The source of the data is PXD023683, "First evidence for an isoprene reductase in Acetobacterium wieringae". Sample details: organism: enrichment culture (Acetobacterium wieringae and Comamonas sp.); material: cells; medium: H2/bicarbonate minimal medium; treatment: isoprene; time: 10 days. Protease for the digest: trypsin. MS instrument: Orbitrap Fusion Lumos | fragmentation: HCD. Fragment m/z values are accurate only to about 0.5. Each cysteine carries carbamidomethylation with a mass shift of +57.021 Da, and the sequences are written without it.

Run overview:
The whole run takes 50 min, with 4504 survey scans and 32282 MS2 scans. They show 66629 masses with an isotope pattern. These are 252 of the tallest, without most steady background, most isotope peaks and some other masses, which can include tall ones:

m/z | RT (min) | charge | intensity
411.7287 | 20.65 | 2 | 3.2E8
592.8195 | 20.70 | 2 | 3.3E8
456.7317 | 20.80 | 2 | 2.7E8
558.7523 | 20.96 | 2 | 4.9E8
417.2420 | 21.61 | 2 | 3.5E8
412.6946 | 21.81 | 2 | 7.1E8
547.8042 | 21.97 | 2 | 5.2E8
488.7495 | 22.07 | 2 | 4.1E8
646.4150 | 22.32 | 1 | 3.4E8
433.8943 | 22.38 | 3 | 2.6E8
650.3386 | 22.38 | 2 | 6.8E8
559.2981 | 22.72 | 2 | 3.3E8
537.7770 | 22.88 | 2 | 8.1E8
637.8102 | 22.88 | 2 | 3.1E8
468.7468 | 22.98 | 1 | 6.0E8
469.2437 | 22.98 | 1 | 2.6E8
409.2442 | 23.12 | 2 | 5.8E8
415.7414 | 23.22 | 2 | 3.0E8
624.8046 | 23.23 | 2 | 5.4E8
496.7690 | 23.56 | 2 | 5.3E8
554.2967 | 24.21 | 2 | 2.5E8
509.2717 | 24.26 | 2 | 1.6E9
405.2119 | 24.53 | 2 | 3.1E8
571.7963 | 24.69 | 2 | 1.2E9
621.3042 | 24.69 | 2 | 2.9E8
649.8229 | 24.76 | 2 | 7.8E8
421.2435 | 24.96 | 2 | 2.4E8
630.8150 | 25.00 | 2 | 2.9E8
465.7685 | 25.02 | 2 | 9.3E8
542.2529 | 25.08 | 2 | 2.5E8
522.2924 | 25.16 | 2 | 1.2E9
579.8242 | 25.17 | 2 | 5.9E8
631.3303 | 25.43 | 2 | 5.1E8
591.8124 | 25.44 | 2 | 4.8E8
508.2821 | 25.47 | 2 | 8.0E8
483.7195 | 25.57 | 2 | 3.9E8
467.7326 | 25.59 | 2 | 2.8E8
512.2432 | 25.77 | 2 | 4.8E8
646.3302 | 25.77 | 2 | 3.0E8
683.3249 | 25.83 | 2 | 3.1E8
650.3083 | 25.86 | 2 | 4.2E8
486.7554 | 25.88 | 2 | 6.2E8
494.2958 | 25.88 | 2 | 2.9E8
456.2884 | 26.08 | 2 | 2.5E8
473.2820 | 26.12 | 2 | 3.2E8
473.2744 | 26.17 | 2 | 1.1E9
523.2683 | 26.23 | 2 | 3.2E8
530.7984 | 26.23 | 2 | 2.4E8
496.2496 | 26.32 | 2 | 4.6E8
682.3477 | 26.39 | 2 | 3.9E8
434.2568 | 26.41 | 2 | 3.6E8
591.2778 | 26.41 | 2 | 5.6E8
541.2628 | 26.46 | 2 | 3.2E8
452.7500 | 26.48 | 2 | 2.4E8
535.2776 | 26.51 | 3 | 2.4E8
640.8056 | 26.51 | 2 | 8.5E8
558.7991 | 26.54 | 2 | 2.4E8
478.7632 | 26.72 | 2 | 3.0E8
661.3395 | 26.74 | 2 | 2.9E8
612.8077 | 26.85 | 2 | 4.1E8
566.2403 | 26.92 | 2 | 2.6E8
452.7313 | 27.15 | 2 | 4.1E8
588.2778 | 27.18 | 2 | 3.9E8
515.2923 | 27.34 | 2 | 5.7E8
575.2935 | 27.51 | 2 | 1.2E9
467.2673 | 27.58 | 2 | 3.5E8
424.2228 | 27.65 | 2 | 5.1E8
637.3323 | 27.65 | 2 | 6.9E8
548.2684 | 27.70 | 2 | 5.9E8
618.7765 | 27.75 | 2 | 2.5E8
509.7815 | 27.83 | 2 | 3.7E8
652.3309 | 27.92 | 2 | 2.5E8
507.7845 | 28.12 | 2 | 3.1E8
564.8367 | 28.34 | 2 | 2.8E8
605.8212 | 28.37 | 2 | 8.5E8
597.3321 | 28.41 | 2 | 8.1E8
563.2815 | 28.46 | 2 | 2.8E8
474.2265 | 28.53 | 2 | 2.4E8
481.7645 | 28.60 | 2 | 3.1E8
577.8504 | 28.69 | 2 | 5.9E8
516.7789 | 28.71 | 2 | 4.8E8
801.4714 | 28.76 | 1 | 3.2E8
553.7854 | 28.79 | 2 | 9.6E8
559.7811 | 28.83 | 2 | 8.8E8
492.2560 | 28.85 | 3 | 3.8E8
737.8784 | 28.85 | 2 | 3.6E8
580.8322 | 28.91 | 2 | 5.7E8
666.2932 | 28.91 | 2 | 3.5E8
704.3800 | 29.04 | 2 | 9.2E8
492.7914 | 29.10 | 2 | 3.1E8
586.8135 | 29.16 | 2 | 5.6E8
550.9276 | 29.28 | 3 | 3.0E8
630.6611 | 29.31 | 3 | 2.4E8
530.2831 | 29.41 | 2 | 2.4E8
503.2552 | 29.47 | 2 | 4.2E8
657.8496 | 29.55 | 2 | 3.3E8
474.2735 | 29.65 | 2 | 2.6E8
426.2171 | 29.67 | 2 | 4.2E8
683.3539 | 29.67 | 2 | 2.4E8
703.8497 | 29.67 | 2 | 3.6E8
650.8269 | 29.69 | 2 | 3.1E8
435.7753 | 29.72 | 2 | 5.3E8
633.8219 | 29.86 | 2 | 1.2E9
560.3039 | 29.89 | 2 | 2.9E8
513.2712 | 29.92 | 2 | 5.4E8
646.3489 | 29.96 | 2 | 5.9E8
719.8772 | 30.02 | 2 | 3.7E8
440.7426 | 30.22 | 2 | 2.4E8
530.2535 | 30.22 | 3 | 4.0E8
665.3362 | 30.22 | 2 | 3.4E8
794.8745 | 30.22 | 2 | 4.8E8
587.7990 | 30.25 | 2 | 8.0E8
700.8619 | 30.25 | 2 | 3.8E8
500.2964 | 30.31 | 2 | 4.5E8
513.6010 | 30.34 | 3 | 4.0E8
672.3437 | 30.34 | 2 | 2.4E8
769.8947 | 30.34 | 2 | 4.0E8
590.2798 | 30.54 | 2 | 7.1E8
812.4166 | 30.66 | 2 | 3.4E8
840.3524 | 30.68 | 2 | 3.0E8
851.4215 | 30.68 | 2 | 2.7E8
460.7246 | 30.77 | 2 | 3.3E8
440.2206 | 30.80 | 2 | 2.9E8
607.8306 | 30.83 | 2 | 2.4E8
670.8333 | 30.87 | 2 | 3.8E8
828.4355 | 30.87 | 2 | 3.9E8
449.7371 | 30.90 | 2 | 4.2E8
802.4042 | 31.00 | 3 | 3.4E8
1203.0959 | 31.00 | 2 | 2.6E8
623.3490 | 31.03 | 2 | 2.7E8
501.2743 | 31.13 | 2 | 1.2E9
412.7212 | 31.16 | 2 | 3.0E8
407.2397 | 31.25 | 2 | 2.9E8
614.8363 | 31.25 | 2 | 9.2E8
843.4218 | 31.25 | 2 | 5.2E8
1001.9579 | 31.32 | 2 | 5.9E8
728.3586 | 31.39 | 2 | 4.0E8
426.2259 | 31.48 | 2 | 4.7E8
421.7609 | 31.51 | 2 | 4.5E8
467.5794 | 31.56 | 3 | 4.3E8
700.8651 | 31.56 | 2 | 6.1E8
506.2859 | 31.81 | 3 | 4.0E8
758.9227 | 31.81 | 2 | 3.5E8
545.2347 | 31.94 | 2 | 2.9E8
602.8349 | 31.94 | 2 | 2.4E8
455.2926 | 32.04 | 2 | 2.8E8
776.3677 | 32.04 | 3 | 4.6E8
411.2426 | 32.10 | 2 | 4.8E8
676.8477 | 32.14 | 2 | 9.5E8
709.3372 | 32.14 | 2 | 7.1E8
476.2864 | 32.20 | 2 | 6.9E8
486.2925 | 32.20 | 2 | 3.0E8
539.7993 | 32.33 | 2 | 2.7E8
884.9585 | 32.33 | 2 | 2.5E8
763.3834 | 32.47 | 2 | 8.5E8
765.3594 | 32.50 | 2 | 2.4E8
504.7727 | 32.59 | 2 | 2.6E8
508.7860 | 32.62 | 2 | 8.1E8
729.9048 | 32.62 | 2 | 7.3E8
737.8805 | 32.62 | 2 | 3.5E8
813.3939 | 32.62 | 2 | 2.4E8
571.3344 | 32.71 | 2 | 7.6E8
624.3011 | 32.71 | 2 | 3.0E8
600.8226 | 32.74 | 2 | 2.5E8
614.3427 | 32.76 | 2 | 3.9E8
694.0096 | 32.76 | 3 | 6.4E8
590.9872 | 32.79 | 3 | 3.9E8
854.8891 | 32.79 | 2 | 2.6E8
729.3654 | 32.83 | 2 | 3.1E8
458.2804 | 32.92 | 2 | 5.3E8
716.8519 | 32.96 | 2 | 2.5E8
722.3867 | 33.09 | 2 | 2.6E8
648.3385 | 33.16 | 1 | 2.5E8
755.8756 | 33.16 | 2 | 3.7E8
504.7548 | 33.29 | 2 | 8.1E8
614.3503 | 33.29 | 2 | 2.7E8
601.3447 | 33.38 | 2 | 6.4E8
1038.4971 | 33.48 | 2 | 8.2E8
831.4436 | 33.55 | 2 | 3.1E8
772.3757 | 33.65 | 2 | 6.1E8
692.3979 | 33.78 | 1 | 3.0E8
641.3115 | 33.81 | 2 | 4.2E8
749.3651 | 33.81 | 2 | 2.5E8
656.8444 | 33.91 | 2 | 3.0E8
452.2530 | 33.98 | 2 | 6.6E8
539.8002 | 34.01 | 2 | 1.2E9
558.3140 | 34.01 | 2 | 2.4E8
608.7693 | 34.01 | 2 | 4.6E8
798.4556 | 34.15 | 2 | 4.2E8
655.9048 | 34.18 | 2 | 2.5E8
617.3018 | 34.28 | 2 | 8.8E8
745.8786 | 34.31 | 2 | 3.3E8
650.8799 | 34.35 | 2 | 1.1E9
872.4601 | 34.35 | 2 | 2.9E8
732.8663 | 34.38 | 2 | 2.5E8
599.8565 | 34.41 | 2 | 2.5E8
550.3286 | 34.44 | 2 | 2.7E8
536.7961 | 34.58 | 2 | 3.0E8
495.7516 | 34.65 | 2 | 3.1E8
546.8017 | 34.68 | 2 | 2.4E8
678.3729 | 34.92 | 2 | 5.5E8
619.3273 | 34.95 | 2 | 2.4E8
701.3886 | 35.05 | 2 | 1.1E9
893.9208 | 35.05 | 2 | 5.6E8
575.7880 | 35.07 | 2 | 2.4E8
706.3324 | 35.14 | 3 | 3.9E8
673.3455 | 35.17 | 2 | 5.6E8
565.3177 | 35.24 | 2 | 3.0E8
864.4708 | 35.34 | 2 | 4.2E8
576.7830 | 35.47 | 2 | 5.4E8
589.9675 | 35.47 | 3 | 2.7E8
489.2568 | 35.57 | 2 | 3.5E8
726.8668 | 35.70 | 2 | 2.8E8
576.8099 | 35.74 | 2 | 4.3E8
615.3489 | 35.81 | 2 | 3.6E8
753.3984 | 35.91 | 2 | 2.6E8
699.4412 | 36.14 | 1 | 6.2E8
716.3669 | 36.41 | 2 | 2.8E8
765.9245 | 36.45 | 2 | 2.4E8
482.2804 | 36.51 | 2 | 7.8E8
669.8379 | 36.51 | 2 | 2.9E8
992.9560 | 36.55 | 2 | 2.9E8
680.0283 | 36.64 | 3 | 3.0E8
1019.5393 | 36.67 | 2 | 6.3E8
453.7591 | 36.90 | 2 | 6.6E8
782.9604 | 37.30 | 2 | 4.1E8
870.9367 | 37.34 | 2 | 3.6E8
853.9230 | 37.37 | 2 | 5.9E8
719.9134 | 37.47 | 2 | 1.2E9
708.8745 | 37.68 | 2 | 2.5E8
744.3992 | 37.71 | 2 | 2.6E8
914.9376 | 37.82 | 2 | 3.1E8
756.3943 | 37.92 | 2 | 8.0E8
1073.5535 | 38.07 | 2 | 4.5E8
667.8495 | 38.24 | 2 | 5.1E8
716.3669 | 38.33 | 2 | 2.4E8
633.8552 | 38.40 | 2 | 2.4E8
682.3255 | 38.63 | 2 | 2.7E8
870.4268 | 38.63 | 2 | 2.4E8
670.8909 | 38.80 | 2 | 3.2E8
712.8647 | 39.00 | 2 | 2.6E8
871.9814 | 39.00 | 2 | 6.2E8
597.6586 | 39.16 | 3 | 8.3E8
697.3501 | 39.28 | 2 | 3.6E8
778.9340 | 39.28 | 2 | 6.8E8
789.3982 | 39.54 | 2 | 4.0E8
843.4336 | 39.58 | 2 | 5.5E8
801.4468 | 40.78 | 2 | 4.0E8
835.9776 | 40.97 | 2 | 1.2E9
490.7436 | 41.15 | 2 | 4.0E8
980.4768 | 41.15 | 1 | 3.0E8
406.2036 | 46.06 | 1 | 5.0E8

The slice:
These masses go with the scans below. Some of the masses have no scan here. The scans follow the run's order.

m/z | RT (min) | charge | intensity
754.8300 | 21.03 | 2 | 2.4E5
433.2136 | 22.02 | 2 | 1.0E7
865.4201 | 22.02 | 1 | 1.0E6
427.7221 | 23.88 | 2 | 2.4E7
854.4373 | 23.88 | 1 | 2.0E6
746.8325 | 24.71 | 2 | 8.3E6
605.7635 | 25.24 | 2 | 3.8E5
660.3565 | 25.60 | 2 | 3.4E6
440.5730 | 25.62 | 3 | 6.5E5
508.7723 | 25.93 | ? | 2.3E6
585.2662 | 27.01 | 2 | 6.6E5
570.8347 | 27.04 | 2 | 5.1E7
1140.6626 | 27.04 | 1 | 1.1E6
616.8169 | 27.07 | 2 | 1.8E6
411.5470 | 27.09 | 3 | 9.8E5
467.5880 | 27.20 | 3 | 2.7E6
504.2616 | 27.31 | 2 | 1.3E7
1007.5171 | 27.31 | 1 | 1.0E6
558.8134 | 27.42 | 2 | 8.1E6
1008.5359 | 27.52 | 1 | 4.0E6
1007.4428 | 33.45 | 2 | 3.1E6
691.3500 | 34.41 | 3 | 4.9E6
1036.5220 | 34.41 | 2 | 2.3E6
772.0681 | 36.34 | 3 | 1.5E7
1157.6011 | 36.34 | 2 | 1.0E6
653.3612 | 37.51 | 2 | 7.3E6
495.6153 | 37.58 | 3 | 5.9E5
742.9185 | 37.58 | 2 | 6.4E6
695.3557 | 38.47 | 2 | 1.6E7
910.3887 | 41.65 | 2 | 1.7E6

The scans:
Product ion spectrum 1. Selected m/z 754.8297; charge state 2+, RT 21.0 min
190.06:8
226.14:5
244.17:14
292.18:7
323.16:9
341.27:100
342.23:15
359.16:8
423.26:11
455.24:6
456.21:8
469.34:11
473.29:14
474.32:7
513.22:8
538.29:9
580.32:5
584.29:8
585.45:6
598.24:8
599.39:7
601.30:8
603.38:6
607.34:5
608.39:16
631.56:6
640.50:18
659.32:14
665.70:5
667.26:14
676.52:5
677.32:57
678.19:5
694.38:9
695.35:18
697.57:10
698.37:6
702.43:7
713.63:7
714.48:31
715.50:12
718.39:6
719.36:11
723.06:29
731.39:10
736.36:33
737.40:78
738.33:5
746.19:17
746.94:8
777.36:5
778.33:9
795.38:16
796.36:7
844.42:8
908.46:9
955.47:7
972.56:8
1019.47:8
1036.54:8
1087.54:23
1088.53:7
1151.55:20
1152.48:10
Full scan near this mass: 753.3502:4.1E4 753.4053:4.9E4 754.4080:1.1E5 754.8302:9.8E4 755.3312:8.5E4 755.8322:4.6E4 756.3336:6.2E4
Fragment annotation:
423.26  y3+
538.29  y4+
667.26  y5+
795.38  y6+
908.46  y7+
1036.54  y8+
1151.55  y9+
640.50  y10++
473.29  b4+
601.30  b5+
714.48  b6+
777.36  y6-H2O+
778.33  y6-NH3+
1019.47  y8-NH3+
341.27  b3-NH3+
455.24  b4-H2O+
456.21  b4-NH3+
584.29  b5-NH3+
746.19  precursor-H2O++
715.50  b6+ isotope
796.36  y6+ isotope
1152.48  y9+ isotope
Interpretation: NDKDQIQEDM[Oxidation]EK
Assignment confidence: 99%

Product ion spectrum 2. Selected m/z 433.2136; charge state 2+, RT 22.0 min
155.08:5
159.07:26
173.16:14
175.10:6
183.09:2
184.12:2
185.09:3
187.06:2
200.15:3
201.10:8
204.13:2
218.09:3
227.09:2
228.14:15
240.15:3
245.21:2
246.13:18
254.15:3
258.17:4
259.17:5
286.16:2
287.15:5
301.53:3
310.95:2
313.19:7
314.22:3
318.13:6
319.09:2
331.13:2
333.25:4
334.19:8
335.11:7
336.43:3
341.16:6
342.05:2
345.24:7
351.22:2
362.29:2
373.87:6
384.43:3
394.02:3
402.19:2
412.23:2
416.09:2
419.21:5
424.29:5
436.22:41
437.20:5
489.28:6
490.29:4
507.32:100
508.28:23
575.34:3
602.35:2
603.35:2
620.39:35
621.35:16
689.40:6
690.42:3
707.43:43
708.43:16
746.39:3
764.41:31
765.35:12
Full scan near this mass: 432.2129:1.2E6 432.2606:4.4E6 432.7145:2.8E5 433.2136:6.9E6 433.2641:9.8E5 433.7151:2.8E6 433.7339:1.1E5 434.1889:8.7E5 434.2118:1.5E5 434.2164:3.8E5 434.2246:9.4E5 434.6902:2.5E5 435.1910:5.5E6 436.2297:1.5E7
Fragment annotation:
175.10  y1+
436.22  y3+
507.32  y4+
620.39  y5+
707.43  y6+
764.41  y7+
159.07  b2+
246.13  b3+
318.13  y2-NH3+
419.21  y3-NH3+
489.28  y4-H2O+
602.35  y5-H2O+
603.35  y5-NH3+
689.40  y6-H2O+
746.39  y7-H2O+
228.14  b3-H2O+
341.16  b4-H2O+
412.23  b5-H2O+
218.09  a3+
437.20  y3+ isotope
508.28  y4+ isotope
621.35  y5+ isotope
708.43  y6+ isotope
765.35  y7+ isotope
Interpretation: TGSLATCR
Assignment confidence: 99%

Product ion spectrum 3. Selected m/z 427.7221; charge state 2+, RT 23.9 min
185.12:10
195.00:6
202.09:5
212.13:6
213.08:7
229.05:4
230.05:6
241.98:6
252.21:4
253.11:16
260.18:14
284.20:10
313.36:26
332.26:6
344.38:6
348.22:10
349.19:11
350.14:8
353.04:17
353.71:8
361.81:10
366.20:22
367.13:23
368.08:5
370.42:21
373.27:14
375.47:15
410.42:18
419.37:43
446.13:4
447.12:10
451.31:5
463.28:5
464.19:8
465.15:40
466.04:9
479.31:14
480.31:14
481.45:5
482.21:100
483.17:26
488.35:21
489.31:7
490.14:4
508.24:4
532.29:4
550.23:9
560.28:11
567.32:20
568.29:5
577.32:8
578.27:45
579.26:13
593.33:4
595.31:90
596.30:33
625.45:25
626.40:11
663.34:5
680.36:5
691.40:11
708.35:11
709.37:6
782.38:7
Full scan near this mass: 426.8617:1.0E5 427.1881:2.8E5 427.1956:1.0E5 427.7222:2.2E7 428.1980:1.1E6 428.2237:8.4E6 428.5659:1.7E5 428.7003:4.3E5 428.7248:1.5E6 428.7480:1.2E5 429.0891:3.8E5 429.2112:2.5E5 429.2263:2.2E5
Fragment annotation:
260.18  y2+
373.27  y3+
488.35  y4+
625.45  y5+
313.36  y5++
370.42  y6++
230.05  b2+
367.13  b3+
482.21  b4+
595.31  b5+
708.35  b6+
212.13  b2-H2O+
213.08  b2-NH3+
349.19  b3-H2O+
464.19  b4-H2O+
465.15  b4-NH3+
577.32  b5-H2O+
578.27  b5-NH3+
691.40  b6-NH3+
202.09  a2+
567.32  a5+
680.36  a6+
368.08  b3+ isotope
466.04  b4-NH3+ isotope
483.17  b4+ isotope
489.31  y4+ isotope
579.26  b5-NH3+ isotope
596.30  b5+ isotope
626.40  y5+ isotope
709.37  b6+ isotope
Interpretation: DNHDLIK
Assignment confidence: 99%

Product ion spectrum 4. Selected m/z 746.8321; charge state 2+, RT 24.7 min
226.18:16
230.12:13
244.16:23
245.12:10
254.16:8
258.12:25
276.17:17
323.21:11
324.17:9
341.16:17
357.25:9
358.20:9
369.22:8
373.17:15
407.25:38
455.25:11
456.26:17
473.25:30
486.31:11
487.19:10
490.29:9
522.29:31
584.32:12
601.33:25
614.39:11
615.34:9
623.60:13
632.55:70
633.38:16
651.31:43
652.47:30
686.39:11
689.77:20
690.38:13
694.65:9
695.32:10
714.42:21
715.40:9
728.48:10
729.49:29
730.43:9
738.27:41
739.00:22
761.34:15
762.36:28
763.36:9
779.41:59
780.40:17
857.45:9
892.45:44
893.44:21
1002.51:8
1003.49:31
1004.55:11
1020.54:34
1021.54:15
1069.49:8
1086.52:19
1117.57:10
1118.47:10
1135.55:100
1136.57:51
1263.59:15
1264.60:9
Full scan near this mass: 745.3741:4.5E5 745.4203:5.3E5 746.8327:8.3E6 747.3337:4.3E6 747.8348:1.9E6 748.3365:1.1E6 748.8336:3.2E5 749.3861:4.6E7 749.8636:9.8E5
Against scan 1, the neutral mass is about 16.00 Da lighter. The peaks in common include that scan's b4+, b5+ and b6+. Shifted by that mass: scan 1's y3+ to 407.25, y4+ to 522.29, y5+ to 651.31, y6+ to 779.41, y7+ to 892.45.
Fragment annotation:
276.17  y2+
407.25  y3+
522.29  y4+
651.31  y5+
779.41  y6+
892.45  y7+
1020.54  y8+
1135.55  y9+
1263.59  y10+
632.55  y10++
230.12  b2+
358.20  b3+
473.25  b4+
601.33  b5+
714.42  b6+
1086.52  b9+
761.34  y6-H2O+
762.36  y6-NH3+
1002.51  y8-H2O+
1003.49  y8-NH3+
1117.57  y9-H2O+
1118.47  y9-NH3+
341.16  b3-NH3+
455.25  b4-H2O+
456.26  b4-NH3+
584.32  b5-NH3+
1069.49  b9-NH3+
686.39  a6+
738.27  precursor-H2O++
715.40  b6+ isotope
763.36  y6-NH3+ isotope
780.40  y6+ isotope
893.44  y7+ isotope
1004.55  y8-NH3+ isotope
1021.54  y8+ isotope
1136.57  y9+ isotope
1264.60  y10+ isotope
Interpretation: NDKDQIQEDMEK
Assignment confidence: 99%

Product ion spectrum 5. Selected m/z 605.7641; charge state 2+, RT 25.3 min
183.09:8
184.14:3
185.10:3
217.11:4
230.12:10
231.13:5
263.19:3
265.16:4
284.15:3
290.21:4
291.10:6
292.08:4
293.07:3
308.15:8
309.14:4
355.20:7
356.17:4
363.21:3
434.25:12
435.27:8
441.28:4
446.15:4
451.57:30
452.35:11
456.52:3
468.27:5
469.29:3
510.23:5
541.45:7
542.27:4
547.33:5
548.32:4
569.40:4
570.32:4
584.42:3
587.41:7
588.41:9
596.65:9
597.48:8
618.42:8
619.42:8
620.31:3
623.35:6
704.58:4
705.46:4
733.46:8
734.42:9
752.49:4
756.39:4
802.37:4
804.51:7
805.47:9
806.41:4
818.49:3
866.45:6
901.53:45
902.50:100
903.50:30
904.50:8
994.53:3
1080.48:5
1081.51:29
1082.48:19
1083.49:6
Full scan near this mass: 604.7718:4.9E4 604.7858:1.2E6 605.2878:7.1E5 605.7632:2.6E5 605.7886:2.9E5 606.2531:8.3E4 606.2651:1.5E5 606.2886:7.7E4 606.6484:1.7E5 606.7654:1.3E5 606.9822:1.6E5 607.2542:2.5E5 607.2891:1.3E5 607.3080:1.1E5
Fragment annotation:
363.21  y3+
510.23  y4+
623.35  y5+
752.49  y6+
866.45  y7+
994.53  y8+
217.11  b2+
588.41  b5+
734.42  y6-H2O+
441.28  b4-H2O+
596.65  precursor-H2O++
Interpretation: TDQNEIM[Oxidation]GMR
Assignment confidence: 85%

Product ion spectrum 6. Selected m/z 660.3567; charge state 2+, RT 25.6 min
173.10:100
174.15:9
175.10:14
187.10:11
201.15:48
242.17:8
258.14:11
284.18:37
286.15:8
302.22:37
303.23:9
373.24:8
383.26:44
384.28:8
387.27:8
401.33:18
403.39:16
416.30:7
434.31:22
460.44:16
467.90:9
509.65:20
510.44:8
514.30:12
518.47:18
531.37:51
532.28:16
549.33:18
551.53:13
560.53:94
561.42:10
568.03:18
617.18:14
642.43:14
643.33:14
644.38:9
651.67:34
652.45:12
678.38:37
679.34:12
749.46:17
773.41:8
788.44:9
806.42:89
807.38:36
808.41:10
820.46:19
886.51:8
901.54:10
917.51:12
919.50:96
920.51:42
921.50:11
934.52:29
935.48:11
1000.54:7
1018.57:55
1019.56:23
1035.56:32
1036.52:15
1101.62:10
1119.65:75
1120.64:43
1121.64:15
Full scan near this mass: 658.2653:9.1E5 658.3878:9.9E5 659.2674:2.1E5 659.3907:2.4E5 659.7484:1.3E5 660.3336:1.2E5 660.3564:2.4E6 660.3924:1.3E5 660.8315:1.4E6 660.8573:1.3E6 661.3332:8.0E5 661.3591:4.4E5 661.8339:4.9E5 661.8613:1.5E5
Fragment annotation:
434.31  y4+
549.33  y5+
678.38  y6+
806.42  y7+
919.50  y8+
460.44  y8++
1018.57  y9+
1119.65  y10+
560.53  y10++
617.18  y11++
201.15  b2+
302.22  b3+
401.33  b4+
514.30  b5+
642.43  b6+
886.51  b8+
416.30  y4-H2O+
788.44  y7-H2O+
901.54  y8-H2O+
1000.54  y9-H2O+
1101.62  y10-H2O+
284.18  b3-H2O+
383.26  b4-H2O+
173.10  a2+
373.24  a4+
651.67  precursor-H2O++
679.34  y6+ isotope
807.38  y7+ isotope
920.51  y8+ isotope
1019.56  y9+ isotope
1120.64  y10+ isotope
Interpretation: SITVIKEDGTEK
Assignment confidence: 99%

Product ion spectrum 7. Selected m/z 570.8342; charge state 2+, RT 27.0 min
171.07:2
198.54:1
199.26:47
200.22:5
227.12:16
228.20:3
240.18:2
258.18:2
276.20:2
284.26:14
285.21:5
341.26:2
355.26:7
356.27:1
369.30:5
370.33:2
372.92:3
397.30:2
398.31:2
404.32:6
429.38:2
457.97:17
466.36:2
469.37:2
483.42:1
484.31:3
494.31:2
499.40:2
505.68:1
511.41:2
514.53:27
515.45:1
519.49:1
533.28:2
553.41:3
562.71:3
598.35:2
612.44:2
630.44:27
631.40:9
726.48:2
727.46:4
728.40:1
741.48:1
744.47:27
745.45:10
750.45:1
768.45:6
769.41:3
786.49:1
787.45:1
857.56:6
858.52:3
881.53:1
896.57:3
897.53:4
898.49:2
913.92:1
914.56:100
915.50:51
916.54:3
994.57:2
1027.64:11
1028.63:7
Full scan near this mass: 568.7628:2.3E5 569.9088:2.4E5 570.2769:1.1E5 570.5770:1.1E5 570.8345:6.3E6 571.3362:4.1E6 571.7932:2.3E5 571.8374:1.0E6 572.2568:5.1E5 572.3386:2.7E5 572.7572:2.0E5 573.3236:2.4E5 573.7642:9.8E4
Fragment annotation:
404.32  y3+
630.44  y5+
744.47  y6+
372.92  y6++
857.56  y7+
914.56  y8+
457.97  y8++
1027.64  y9+
514.53  y9++
227.12  b2+
284.26  b3+
511.41  b5+
612.44  y5-H2O+
726.48  y6-H2O+
727.46  y6-NH3+
896.57  y8-H2O+
897.53  y8-NH3+
199.26  a2+
369.30  a4+
631.40  y5+ isotope
728.40  y6-NH3+ isotope
745.45  y6+ isotope
858.52  y7+ isotope
898.49  y8-NH3+ isotope
915.50  y8+ isotope
1028.63  y9+ isotope
Interpretation: IIGINPEKEK
Assignment confidence: 99%

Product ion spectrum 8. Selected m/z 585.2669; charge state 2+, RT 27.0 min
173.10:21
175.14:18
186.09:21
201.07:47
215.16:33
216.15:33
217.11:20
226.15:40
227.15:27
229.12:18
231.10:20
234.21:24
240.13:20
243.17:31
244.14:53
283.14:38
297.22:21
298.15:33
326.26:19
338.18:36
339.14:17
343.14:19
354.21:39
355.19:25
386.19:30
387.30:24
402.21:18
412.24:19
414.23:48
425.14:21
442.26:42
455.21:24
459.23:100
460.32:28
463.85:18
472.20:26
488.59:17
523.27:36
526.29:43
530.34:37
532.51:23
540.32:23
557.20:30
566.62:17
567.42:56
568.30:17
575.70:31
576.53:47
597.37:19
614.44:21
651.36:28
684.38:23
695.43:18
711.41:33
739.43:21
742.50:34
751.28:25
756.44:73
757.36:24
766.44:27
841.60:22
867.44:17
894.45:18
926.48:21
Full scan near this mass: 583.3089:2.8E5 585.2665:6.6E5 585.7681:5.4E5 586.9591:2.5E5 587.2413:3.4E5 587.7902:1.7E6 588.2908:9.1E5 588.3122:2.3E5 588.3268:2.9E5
Fragment annotation:
234.21  y2+
459.23  y4+
530.34  y5+
756.44  y7+
186.09  b3+
283.14  b4+
414.23  b5+
711.41  b8+
739.43  y7-NH3+
386.19  a5+
576.53  precursor-H2O++
460.32  y4+ isotope
757.36  y7+ isotope
Interpretation: GGAPMPEAPQQS
Assignment confidence: 99%

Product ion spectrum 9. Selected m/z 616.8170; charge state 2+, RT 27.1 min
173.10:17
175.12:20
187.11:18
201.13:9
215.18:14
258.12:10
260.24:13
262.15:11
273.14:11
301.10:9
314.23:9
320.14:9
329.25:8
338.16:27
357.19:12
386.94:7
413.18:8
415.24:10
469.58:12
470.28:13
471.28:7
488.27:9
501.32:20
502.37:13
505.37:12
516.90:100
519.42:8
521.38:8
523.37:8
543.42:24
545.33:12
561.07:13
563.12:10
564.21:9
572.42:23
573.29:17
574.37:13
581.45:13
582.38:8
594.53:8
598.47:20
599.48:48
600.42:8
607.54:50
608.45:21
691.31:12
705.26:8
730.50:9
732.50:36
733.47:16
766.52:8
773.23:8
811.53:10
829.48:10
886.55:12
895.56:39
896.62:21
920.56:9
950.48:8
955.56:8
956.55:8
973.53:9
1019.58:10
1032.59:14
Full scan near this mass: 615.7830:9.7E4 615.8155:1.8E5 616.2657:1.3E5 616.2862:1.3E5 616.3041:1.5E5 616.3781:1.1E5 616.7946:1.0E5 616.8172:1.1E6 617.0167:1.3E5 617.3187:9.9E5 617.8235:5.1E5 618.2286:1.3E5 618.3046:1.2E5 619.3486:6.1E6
Fragment annotation:
260.24  y2+
505.37  y5+
732.50  y7+
895.56  y8+
1032.59  y9+
516.90  y9++
581.45  y10++
201.13  b2+
338.16  b3+
501.32  b4+
829.48  b7+
886.55  b8+
973.53  b9+
329.25  y3-H2O+
488.27  y5-NH3+
320.14  b3-H2O+
955.56  b9-H2O+
956.55  b9-NH3+
173.10  a2+
607.54  precursor-H2O++
733.47  y7+ isotope
896.62  y8+ isotope
Interpretation: AEHYNLTGSIK
Assignment confidence: 99%

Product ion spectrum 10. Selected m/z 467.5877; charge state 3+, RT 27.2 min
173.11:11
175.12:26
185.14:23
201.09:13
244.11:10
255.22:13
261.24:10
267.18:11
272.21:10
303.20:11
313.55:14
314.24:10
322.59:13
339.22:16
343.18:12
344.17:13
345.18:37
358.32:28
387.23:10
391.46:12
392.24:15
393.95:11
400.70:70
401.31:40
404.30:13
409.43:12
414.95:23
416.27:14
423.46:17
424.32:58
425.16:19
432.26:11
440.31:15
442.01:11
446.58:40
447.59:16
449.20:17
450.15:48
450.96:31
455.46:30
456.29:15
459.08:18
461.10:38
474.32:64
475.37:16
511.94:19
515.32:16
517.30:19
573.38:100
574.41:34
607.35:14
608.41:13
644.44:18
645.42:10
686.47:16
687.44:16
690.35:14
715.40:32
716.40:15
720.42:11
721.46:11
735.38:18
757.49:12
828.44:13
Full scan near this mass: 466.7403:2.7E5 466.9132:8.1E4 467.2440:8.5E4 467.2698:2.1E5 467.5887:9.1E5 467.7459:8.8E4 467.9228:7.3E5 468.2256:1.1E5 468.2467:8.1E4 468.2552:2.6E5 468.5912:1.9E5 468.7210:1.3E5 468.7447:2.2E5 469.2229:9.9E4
Fragment annotation:
175.12  y1+
345.18  y3+
474.32  y4+
573.38  y5+
686.47  y6+
757.49  y7+
272.21  b2+
387.23  b3+
515.32  b4+
644.44  b5+
715.40  b6+
358.32  b6++
828.44  b7+
414.95  b7++
475.37  y4+ isotope
574.41  y5+ isotope
645.42  b5+ isotope
716.40  b6+ isotope
Interpretation: DRDKEAIVEIGR
Assignment confidence: 99%

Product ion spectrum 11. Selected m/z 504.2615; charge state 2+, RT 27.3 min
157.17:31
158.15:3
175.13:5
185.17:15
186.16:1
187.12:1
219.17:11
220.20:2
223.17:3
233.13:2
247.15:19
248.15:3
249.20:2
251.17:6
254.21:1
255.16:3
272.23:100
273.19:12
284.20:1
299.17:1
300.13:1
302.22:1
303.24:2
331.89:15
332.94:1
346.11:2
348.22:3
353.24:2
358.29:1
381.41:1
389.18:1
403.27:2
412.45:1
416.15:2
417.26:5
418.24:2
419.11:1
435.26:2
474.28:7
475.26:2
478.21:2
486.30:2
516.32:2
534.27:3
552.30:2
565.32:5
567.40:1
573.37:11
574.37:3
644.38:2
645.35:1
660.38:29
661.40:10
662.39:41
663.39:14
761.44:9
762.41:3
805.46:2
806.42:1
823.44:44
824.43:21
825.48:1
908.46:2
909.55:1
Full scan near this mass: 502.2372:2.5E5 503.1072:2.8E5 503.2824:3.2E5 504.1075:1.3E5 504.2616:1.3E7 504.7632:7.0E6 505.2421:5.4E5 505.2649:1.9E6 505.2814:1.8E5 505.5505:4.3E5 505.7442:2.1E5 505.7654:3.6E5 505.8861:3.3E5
Fragment annotation:
175.13  y1+
272.23  y2+
474.28  y4+
573.37  y5+
660.38  y6+
823.44  y7+
185.17  b2+
348.22  b3+
435.26  b4+
534.27  b5+
255.16  y2-NH3+
403.27  y7-H2O++
417.26  b4-H2O+
157.17  a2+ or y1-H2O+
418.24  b4-H2O+ isotope
475.26  y4+ isotope
574.37  y5+ isotope
661.40  y6+ isotope
824.43  y7+ isotope
Interpretation: AIYSVSDPR
Assignment confidence: 99%

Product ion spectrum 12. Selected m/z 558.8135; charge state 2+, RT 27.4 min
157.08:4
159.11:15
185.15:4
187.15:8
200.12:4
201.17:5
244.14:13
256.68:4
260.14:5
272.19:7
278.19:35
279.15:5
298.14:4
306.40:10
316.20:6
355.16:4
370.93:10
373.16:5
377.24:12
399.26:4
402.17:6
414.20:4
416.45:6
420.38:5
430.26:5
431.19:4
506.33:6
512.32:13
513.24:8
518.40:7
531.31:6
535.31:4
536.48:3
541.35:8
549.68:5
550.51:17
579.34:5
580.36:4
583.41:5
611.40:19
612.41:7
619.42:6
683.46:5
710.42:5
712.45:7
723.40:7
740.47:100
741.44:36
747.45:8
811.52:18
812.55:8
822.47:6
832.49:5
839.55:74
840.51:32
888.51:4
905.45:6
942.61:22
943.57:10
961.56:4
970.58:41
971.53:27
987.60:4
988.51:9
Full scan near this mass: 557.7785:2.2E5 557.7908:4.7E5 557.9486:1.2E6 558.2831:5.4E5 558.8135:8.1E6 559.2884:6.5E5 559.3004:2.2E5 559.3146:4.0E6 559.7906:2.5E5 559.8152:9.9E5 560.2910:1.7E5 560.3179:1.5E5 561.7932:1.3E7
Fragment annotation:
278.19  y2+
377.24  y3+
506.33  y4+
832.49  y7+
399.26  b3+
512.32  b4+
611.40  b5+
306.40  b5++
740.47  b6+
370.93  b6++
839.55  b7+
970.58  b8+
260.14  y2-H2O+
723.40  b6-NH3+
822.47  b7-NH3+
583.41  a5+
712.45  a6+
811.52  a7+
942.61  y8-H2O+ or a8+
612.41  b5+ isotope
741.44  b6+ isotope
840.51  b7+ isotope
971.53  b8+ isotope
Interpretation: RQNLVEVMK
Assignment confidence: 95%

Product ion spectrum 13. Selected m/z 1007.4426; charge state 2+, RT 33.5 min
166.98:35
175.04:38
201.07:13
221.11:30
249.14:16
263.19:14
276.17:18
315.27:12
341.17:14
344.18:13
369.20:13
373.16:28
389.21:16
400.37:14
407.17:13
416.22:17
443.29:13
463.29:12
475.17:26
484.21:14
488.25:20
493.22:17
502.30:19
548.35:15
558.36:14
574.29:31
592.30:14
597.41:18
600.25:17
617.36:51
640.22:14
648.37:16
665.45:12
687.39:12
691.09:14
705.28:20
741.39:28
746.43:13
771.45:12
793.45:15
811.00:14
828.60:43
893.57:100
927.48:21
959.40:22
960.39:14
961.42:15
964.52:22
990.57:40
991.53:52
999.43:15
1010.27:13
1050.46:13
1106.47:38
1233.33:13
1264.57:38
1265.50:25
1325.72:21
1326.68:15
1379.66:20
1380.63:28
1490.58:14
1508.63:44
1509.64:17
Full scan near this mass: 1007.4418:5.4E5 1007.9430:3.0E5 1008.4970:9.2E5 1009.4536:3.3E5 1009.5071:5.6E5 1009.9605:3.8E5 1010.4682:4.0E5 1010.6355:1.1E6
Fragment annotation:
276.17  y2+
597.41  y5+
741.39  y7+
959.40  y9+
1106.47  y10+
1264.57  y12+
1379.66  y13+
1508.63  y14+
249.14  b2+
407.17  b4+
493.22  y4-NH3+
1490.58  y14-H2O+
389.21  b4-H2O+
488.25  b5-H2O+
617.36  b6-H2O+
221.11  a2+
960.39  y9+ isotope
1265.50  y12+ isotope
1509.64  y14+ isotope
Interpretation: TFTGVEDGTFMSGSSAYEK
Assignment confidence: 99%

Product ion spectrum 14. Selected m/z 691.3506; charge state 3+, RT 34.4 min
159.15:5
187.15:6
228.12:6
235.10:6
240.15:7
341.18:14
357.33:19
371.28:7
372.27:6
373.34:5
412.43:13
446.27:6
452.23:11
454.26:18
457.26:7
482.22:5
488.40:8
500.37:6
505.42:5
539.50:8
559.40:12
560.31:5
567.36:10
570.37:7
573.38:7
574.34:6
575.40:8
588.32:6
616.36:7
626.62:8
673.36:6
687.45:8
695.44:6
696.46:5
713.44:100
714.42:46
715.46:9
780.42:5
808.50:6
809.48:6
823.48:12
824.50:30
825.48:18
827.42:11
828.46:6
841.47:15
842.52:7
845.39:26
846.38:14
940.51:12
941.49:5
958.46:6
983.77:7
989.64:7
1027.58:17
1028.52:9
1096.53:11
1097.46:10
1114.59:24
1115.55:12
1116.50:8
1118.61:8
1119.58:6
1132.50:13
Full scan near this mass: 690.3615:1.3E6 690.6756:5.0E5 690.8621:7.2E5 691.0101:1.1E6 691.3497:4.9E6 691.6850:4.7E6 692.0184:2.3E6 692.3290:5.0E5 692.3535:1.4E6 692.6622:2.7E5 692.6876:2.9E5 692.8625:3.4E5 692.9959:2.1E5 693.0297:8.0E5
Fragment annotation:
187.15  y3++
488.40  y4+
713.44  y6+
357.33  y6++
841.47  y7+
940.51  y8+
1027.58  y9+
1114.59  y10+
371.28  b3+
500.37  b4+
845.39  b7+
958.46  b8+
1132.50  b10+
695.44  y6-H2O+
823.48  y7-H2O+
824.50  y7-NH3+
240.15  b2-H2O+
482.22  b4-H2O+
827.42  b7-H2O+
714.42  y6+ isotope
825.48  y7-NH3+ isotope
828.46  b7-H2O+ isotope
842.52  y7+ isotope
846.38  b7+ isotope
1028.52  y9+ isotope
1115.55  y10+ isotope
Interpretation: EKIEDDDLSSVQPQDLLK
Assignment confidence: 99%

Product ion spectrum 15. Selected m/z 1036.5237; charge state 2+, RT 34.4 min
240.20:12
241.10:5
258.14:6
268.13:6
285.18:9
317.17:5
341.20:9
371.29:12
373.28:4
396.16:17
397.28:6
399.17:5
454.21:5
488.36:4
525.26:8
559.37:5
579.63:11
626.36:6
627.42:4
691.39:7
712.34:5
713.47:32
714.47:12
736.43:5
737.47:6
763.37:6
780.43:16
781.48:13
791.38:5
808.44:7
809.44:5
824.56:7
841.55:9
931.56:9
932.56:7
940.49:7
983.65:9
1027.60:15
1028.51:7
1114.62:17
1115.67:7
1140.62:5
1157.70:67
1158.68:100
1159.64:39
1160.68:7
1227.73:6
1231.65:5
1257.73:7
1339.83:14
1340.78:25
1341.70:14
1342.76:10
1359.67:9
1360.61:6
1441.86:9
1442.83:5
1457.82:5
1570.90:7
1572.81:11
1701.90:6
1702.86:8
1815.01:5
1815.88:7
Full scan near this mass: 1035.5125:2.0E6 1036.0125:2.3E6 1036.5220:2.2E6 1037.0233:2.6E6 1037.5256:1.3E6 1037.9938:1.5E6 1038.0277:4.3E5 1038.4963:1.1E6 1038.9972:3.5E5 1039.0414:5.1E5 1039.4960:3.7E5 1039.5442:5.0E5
Same neutral mass as scan 14, at another charge and at about the same time. The peaks in common include that scan's b3+, y4+, y6+, y7+ and y10+.
Fragment annotation:
373.28  y3+
488.36  y4+
713.47  y6+
841.55  y7+
1114.62  y10+
1227.73  y11+
1342.76  y12+
1457.82  y13+
1572.81  y14+
1701.90  y15+
1815.01  y16+
258.14  b2+
371.29  b3+
1231.65  b11+
1359.67  b12+
824.56  y7-NH3+
240.20  b2-H2O+
712.34  b6-H2O+
714.47  y6+ isotope
1115.67  y10+ isotope
1360.61  b12+ isotope
1702.86  y15+ isotope
1815.88  y16+ isotope
Interpretation: EKIEDDDLSSVQPQDLLK
Assignment confidence: 99%

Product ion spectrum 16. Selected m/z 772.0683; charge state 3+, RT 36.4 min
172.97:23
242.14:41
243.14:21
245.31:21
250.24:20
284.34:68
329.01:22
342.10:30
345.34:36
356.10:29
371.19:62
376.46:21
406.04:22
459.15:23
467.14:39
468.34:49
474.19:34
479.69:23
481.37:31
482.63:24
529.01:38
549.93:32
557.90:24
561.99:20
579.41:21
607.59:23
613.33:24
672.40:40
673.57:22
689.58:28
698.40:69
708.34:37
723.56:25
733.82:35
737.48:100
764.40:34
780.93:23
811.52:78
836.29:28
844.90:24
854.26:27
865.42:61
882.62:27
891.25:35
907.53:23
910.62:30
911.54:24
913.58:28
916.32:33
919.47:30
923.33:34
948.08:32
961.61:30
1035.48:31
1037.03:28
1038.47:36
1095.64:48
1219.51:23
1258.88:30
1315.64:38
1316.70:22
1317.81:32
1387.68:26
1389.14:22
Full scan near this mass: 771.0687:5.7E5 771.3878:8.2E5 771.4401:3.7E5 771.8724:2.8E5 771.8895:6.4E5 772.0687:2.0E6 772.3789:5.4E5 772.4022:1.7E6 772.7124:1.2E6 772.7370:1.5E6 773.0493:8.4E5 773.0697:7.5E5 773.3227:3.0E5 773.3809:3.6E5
Fragment annotation:
284.34  y2+
468.34  y4+
698.40  y6+
811.52  y7+
910.62  y8+
1038.47  y9+
1095.64  y10+
1315.64  y12+
916.32  y17++
1037.03  y19++
242.14  b2+
371.19  b3+
529.01  b10++
1219.51  b11+
1387.68  b13-NH3+
1316.70  y12+ isotope
Interpretation: LQEIVTDEAGYGQVLETAIHK
Assignment confidence: 99%

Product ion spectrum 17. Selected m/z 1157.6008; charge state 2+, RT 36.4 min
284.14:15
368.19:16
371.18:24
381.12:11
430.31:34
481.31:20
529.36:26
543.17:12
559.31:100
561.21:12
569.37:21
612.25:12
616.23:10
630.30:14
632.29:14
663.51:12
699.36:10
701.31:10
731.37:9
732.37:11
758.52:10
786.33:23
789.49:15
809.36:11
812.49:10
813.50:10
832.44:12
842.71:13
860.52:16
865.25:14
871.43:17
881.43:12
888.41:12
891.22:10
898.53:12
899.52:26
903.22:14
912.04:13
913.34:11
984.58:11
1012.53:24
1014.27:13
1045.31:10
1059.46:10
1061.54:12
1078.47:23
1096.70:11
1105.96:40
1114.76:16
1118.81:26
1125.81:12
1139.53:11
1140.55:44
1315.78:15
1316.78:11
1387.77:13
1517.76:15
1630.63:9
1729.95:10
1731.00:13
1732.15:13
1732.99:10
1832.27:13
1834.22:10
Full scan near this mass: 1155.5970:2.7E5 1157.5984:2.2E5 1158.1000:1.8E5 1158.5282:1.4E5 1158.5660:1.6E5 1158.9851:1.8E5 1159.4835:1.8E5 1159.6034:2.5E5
The same neutral mass as scan 16, in a different charge state and at about the same time. Shared peaks include that scan's b3+, y2+ and y12+.
Fragment annotation:
284.14  y2+
569.37  y5+
1315.78  y12+
758.52  y14++
1630.63  y15+
371.18  b3+
1387.77  b13-NH3+
1316.78  y12+ isotope
Interpretation: LQEIVTDEAGYGQVLETAIHK
Assignment confidence: 90%

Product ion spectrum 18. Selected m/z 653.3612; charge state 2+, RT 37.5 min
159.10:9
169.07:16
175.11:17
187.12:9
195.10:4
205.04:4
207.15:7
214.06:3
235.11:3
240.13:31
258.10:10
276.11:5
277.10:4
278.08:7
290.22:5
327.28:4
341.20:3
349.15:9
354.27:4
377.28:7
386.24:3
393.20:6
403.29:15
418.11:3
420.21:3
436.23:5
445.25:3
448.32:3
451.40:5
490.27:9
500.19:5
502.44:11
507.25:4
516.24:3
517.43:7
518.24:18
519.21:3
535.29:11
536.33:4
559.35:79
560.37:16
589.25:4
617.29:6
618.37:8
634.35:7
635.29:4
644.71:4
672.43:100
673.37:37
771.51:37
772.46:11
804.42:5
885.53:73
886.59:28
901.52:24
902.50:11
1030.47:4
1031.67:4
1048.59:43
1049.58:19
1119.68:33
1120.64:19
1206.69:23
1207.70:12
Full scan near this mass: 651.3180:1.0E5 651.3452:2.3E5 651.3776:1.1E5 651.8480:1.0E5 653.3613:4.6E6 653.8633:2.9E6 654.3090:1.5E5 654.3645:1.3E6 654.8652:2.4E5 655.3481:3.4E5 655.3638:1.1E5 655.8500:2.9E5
Fragment annotation:
175.11  y1+
290.22  y2+
403.29  y3+
502.44  y4+
559.35  y5+
672.43  y6+
771.51  y7+
885.53  y8+
1048.59  y9+
1119.68  y10+
1206.69  y11+
187.12  b2+
258.10  b3+
535.29  b5+
634.35  b6+
804.42  b8+
169.07  b2-H2O+
240.13  b3-H2O+
518.24  b5-NH3+
617.29  b6-NH3+
159.10  a2+
393.20  a4+
507.25  a5+
519.21  b5-NH3+ isotope
536.33  b5+ isotope
673.37  y6+ isotope
772.46  y7+ isotope
886.59  y8+ isotope
1049.58  y9+ isotope
1120.64  y10+ isotope
1207.70  y11+ isotope
Interpretation: VSAYNVLGVIDR
Assignment confidence: 99%

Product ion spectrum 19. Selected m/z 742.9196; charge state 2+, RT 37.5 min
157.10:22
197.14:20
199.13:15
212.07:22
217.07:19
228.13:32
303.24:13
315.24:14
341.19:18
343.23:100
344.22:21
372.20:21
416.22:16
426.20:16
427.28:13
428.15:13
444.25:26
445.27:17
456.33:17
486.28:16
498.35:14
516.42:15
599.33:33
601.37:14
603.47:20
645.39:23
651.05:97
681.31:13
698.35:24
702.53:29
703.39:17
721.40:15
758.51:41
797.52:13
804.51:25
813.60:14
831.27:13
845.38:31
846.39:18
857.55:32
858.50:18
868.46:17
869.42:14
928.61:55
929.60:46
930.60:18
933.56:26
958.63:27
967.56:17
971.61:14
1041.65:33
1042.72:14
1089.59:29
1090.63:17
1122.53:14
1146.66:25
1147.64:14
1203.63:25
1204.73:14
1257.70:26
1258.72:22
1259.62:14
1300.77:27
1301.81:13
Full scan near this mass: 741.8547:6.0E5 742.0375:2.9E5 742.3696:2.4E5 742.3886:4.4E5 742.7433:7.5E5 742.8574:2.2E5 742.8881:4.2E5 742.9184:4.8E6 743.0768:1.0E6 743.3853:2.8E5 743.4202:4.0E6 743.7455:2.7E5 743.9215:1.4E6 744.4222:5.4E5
Fragment annotation:
445.27  y4+
516.42  y5+
645.39  y6+
758.51  y7+
857.55  y8+
928.61  y9+
1041.65  y10+
1257.70  y12+
228.13  b2+
315.24  b3+
444.25  b4+
498.35  y5-H2O+
426.20  b4-H2O+
416.22  a4+
858.50  y8+ isotope
1042.72  y10+ isotope
1258.72  y12+ isotope
Interpretation: INSEIAVLEANIAK
Assignment confidence: 99%

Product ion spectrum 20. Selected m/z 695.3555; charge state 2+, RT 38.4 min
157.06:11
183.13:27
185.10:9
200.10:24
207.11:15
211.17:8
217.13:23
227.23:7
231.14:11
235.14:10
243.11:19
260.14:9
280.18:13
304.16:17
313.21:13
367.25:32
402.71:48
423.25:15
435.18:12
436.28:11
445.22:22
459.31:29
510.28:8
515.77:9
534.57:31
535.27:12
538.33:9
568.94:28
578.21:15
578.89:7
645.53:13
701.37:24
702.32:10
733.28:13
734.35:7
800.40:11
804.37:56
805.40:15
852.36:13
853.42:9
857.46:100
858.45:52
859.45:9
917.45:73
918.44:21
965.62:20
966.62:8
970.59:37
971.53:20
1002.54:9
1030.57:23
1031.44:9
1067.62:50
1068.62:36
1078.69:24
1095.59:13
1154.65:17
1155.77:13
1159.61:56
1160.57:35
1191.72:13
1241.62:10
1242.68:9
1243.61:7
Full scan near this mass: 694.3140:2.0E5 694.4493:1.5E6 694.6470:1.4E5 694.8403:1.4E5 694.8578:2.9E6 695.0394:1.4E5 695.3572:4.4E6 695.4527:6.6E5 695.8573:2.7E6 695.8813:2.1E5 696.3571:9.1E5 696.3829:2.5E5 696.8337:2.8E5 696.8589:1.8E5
Fragment annotation:
260.14  y2+
423.25  y3+
538.33  y4+
701.37  y5+
800.40  y6+
857.46  y7+
970.59  y8+
1067.62  y9+
534.57  y9++
1154.65  y10+
1241.62  y11+
235.14  b2+
243.11  y2-NH3+
217.13  b2-H2O+
304.16  b3-H2O+
207.11  a2+
702.32  y5+ isotope
858.45  y7+ isotope
971.53  y8+ isotope
1068.62  y9+ isotope
1155.77  y10+ isotope
Interpretation: FSSPLGVYDYLK selected as M+1
Assignment confidence: 90%

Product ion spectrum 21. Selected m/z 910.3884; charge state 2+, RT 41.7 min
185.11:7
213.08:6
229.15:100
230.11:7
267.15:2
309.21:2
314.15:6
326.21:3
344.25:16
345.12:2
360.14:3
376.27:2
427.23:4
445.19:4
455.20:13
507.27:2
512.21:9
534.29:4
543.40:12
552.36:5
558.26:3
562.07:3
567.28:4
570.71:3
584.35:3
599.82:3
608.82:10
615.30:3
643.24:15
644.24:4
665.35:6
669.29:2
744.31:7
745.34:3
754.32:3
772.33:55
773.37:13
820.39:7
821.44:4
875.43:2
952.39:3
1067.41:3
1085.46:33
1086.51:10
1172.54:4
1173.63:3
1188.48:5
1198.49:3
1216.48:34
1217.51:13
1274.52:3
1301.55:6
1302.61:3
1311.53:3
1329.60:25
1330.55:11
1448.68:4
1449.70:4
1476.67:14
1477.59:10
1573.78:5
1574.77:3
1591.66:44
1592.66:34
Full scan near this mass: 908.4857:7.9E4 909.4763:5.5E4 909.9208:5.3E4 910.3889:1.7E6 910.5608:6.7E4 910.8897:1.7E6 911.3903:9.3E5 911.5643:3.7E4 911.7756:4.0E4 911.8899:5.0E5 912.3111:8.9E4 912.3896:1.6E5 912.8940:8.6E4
Fragment annotation:
229.15  y2+
344.25  y3+
455.20  b4+
512.21  b5+
643.24  b6+
772.33  b7+
1085.46  b10+
543.40  b10++
1216.48  b11+
608.82  b11++
1329.60  b12+
1476.67  b13+
1591.66  b14+
326.21  y3-H2O+
754.32  b7-H2O+
952.39  b9-H2O+
1067.41  b10-H2O+
1198.49  b11-H2O+
1311.53  b12-H2O+
1573.78  b14-H2O+
427.23  a4+
615.30  a6+
744.31  a7+
1188.48  a11+
1301.55  a12+
1448.68  a13+
644.24  b6+ isotope
773.37  b7+ isotope
1086.51  b10+ isotope
1217.51  b11+ isotope
1330.55  b12+ isotope
1477.59  b13+ isotope
1574.77  b14-H2O+ isotope
1592.66  b14+ isotope
Interpretation: GMEHGMEPTDMLFDPL
Assignment confidence: 99%

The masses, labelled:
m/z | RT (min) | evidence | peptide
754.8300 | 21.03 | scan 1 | NDKDQIQEDM[Oxidation]EK
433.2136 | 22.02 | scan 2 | TGSLATCR
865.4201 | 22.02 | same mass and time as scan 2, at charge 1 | TGSLATCR
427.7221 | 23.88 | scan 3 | DNHDLIK
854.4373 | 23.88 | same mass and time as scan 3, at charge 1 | DNHDLIK
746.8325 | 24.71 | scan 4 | NDKDQIQEDMEK
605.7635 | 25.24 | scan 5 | TDQNEIM[Oxidation]GMR
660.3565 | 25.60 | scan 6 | SITVIKEDGTEK
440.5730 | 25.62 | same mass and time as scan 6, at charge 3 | SITVIKEDGTEK
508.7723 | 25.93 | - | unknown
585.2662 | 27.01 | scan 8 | GGAPMPEAPQQS
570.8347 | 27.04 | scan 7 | IIGINPEKEK
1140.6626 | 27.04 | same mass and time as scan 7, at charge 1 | IIGINPEKEK
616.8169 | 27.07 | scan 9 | AEHYNLTGSIK
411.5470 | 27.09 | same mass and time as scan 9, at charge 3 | AEHYNLTGSIK
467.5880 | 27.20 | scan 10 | DRDKEAIVEIGR
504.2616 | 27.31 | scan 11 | AIYSVSDPR
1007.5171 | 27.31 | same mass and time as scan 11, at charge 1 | AIYSVSDPR
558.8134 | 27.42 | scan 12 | RQNLVEVMK
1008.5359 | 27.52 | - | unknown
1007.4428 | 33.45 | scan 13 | TFTGVEDGTFMSGSSAYEK
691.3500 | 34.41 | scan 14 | EKIEDDDLSSVQPQDLLK
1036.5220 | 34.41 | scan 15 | EKIEDDDLSSVQPQDLLK
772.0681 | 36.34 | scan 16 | LQEIVTDEAGYGQVLETAIHK
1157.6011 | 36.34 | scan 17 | LQEIVTDEAGYGQVLETAIHK
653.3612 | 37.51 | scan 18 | VSAYNVLGVIDR
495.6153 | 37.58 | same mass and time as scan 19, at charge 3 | INSEIAVLEANIAK
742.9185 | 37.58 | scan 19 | INSEIAVLEANIAK
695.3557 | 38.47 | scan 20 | FSSPLGVYDYLK selected as M+1
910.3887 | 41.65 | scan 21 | GMEHGMEPTDMLFDPL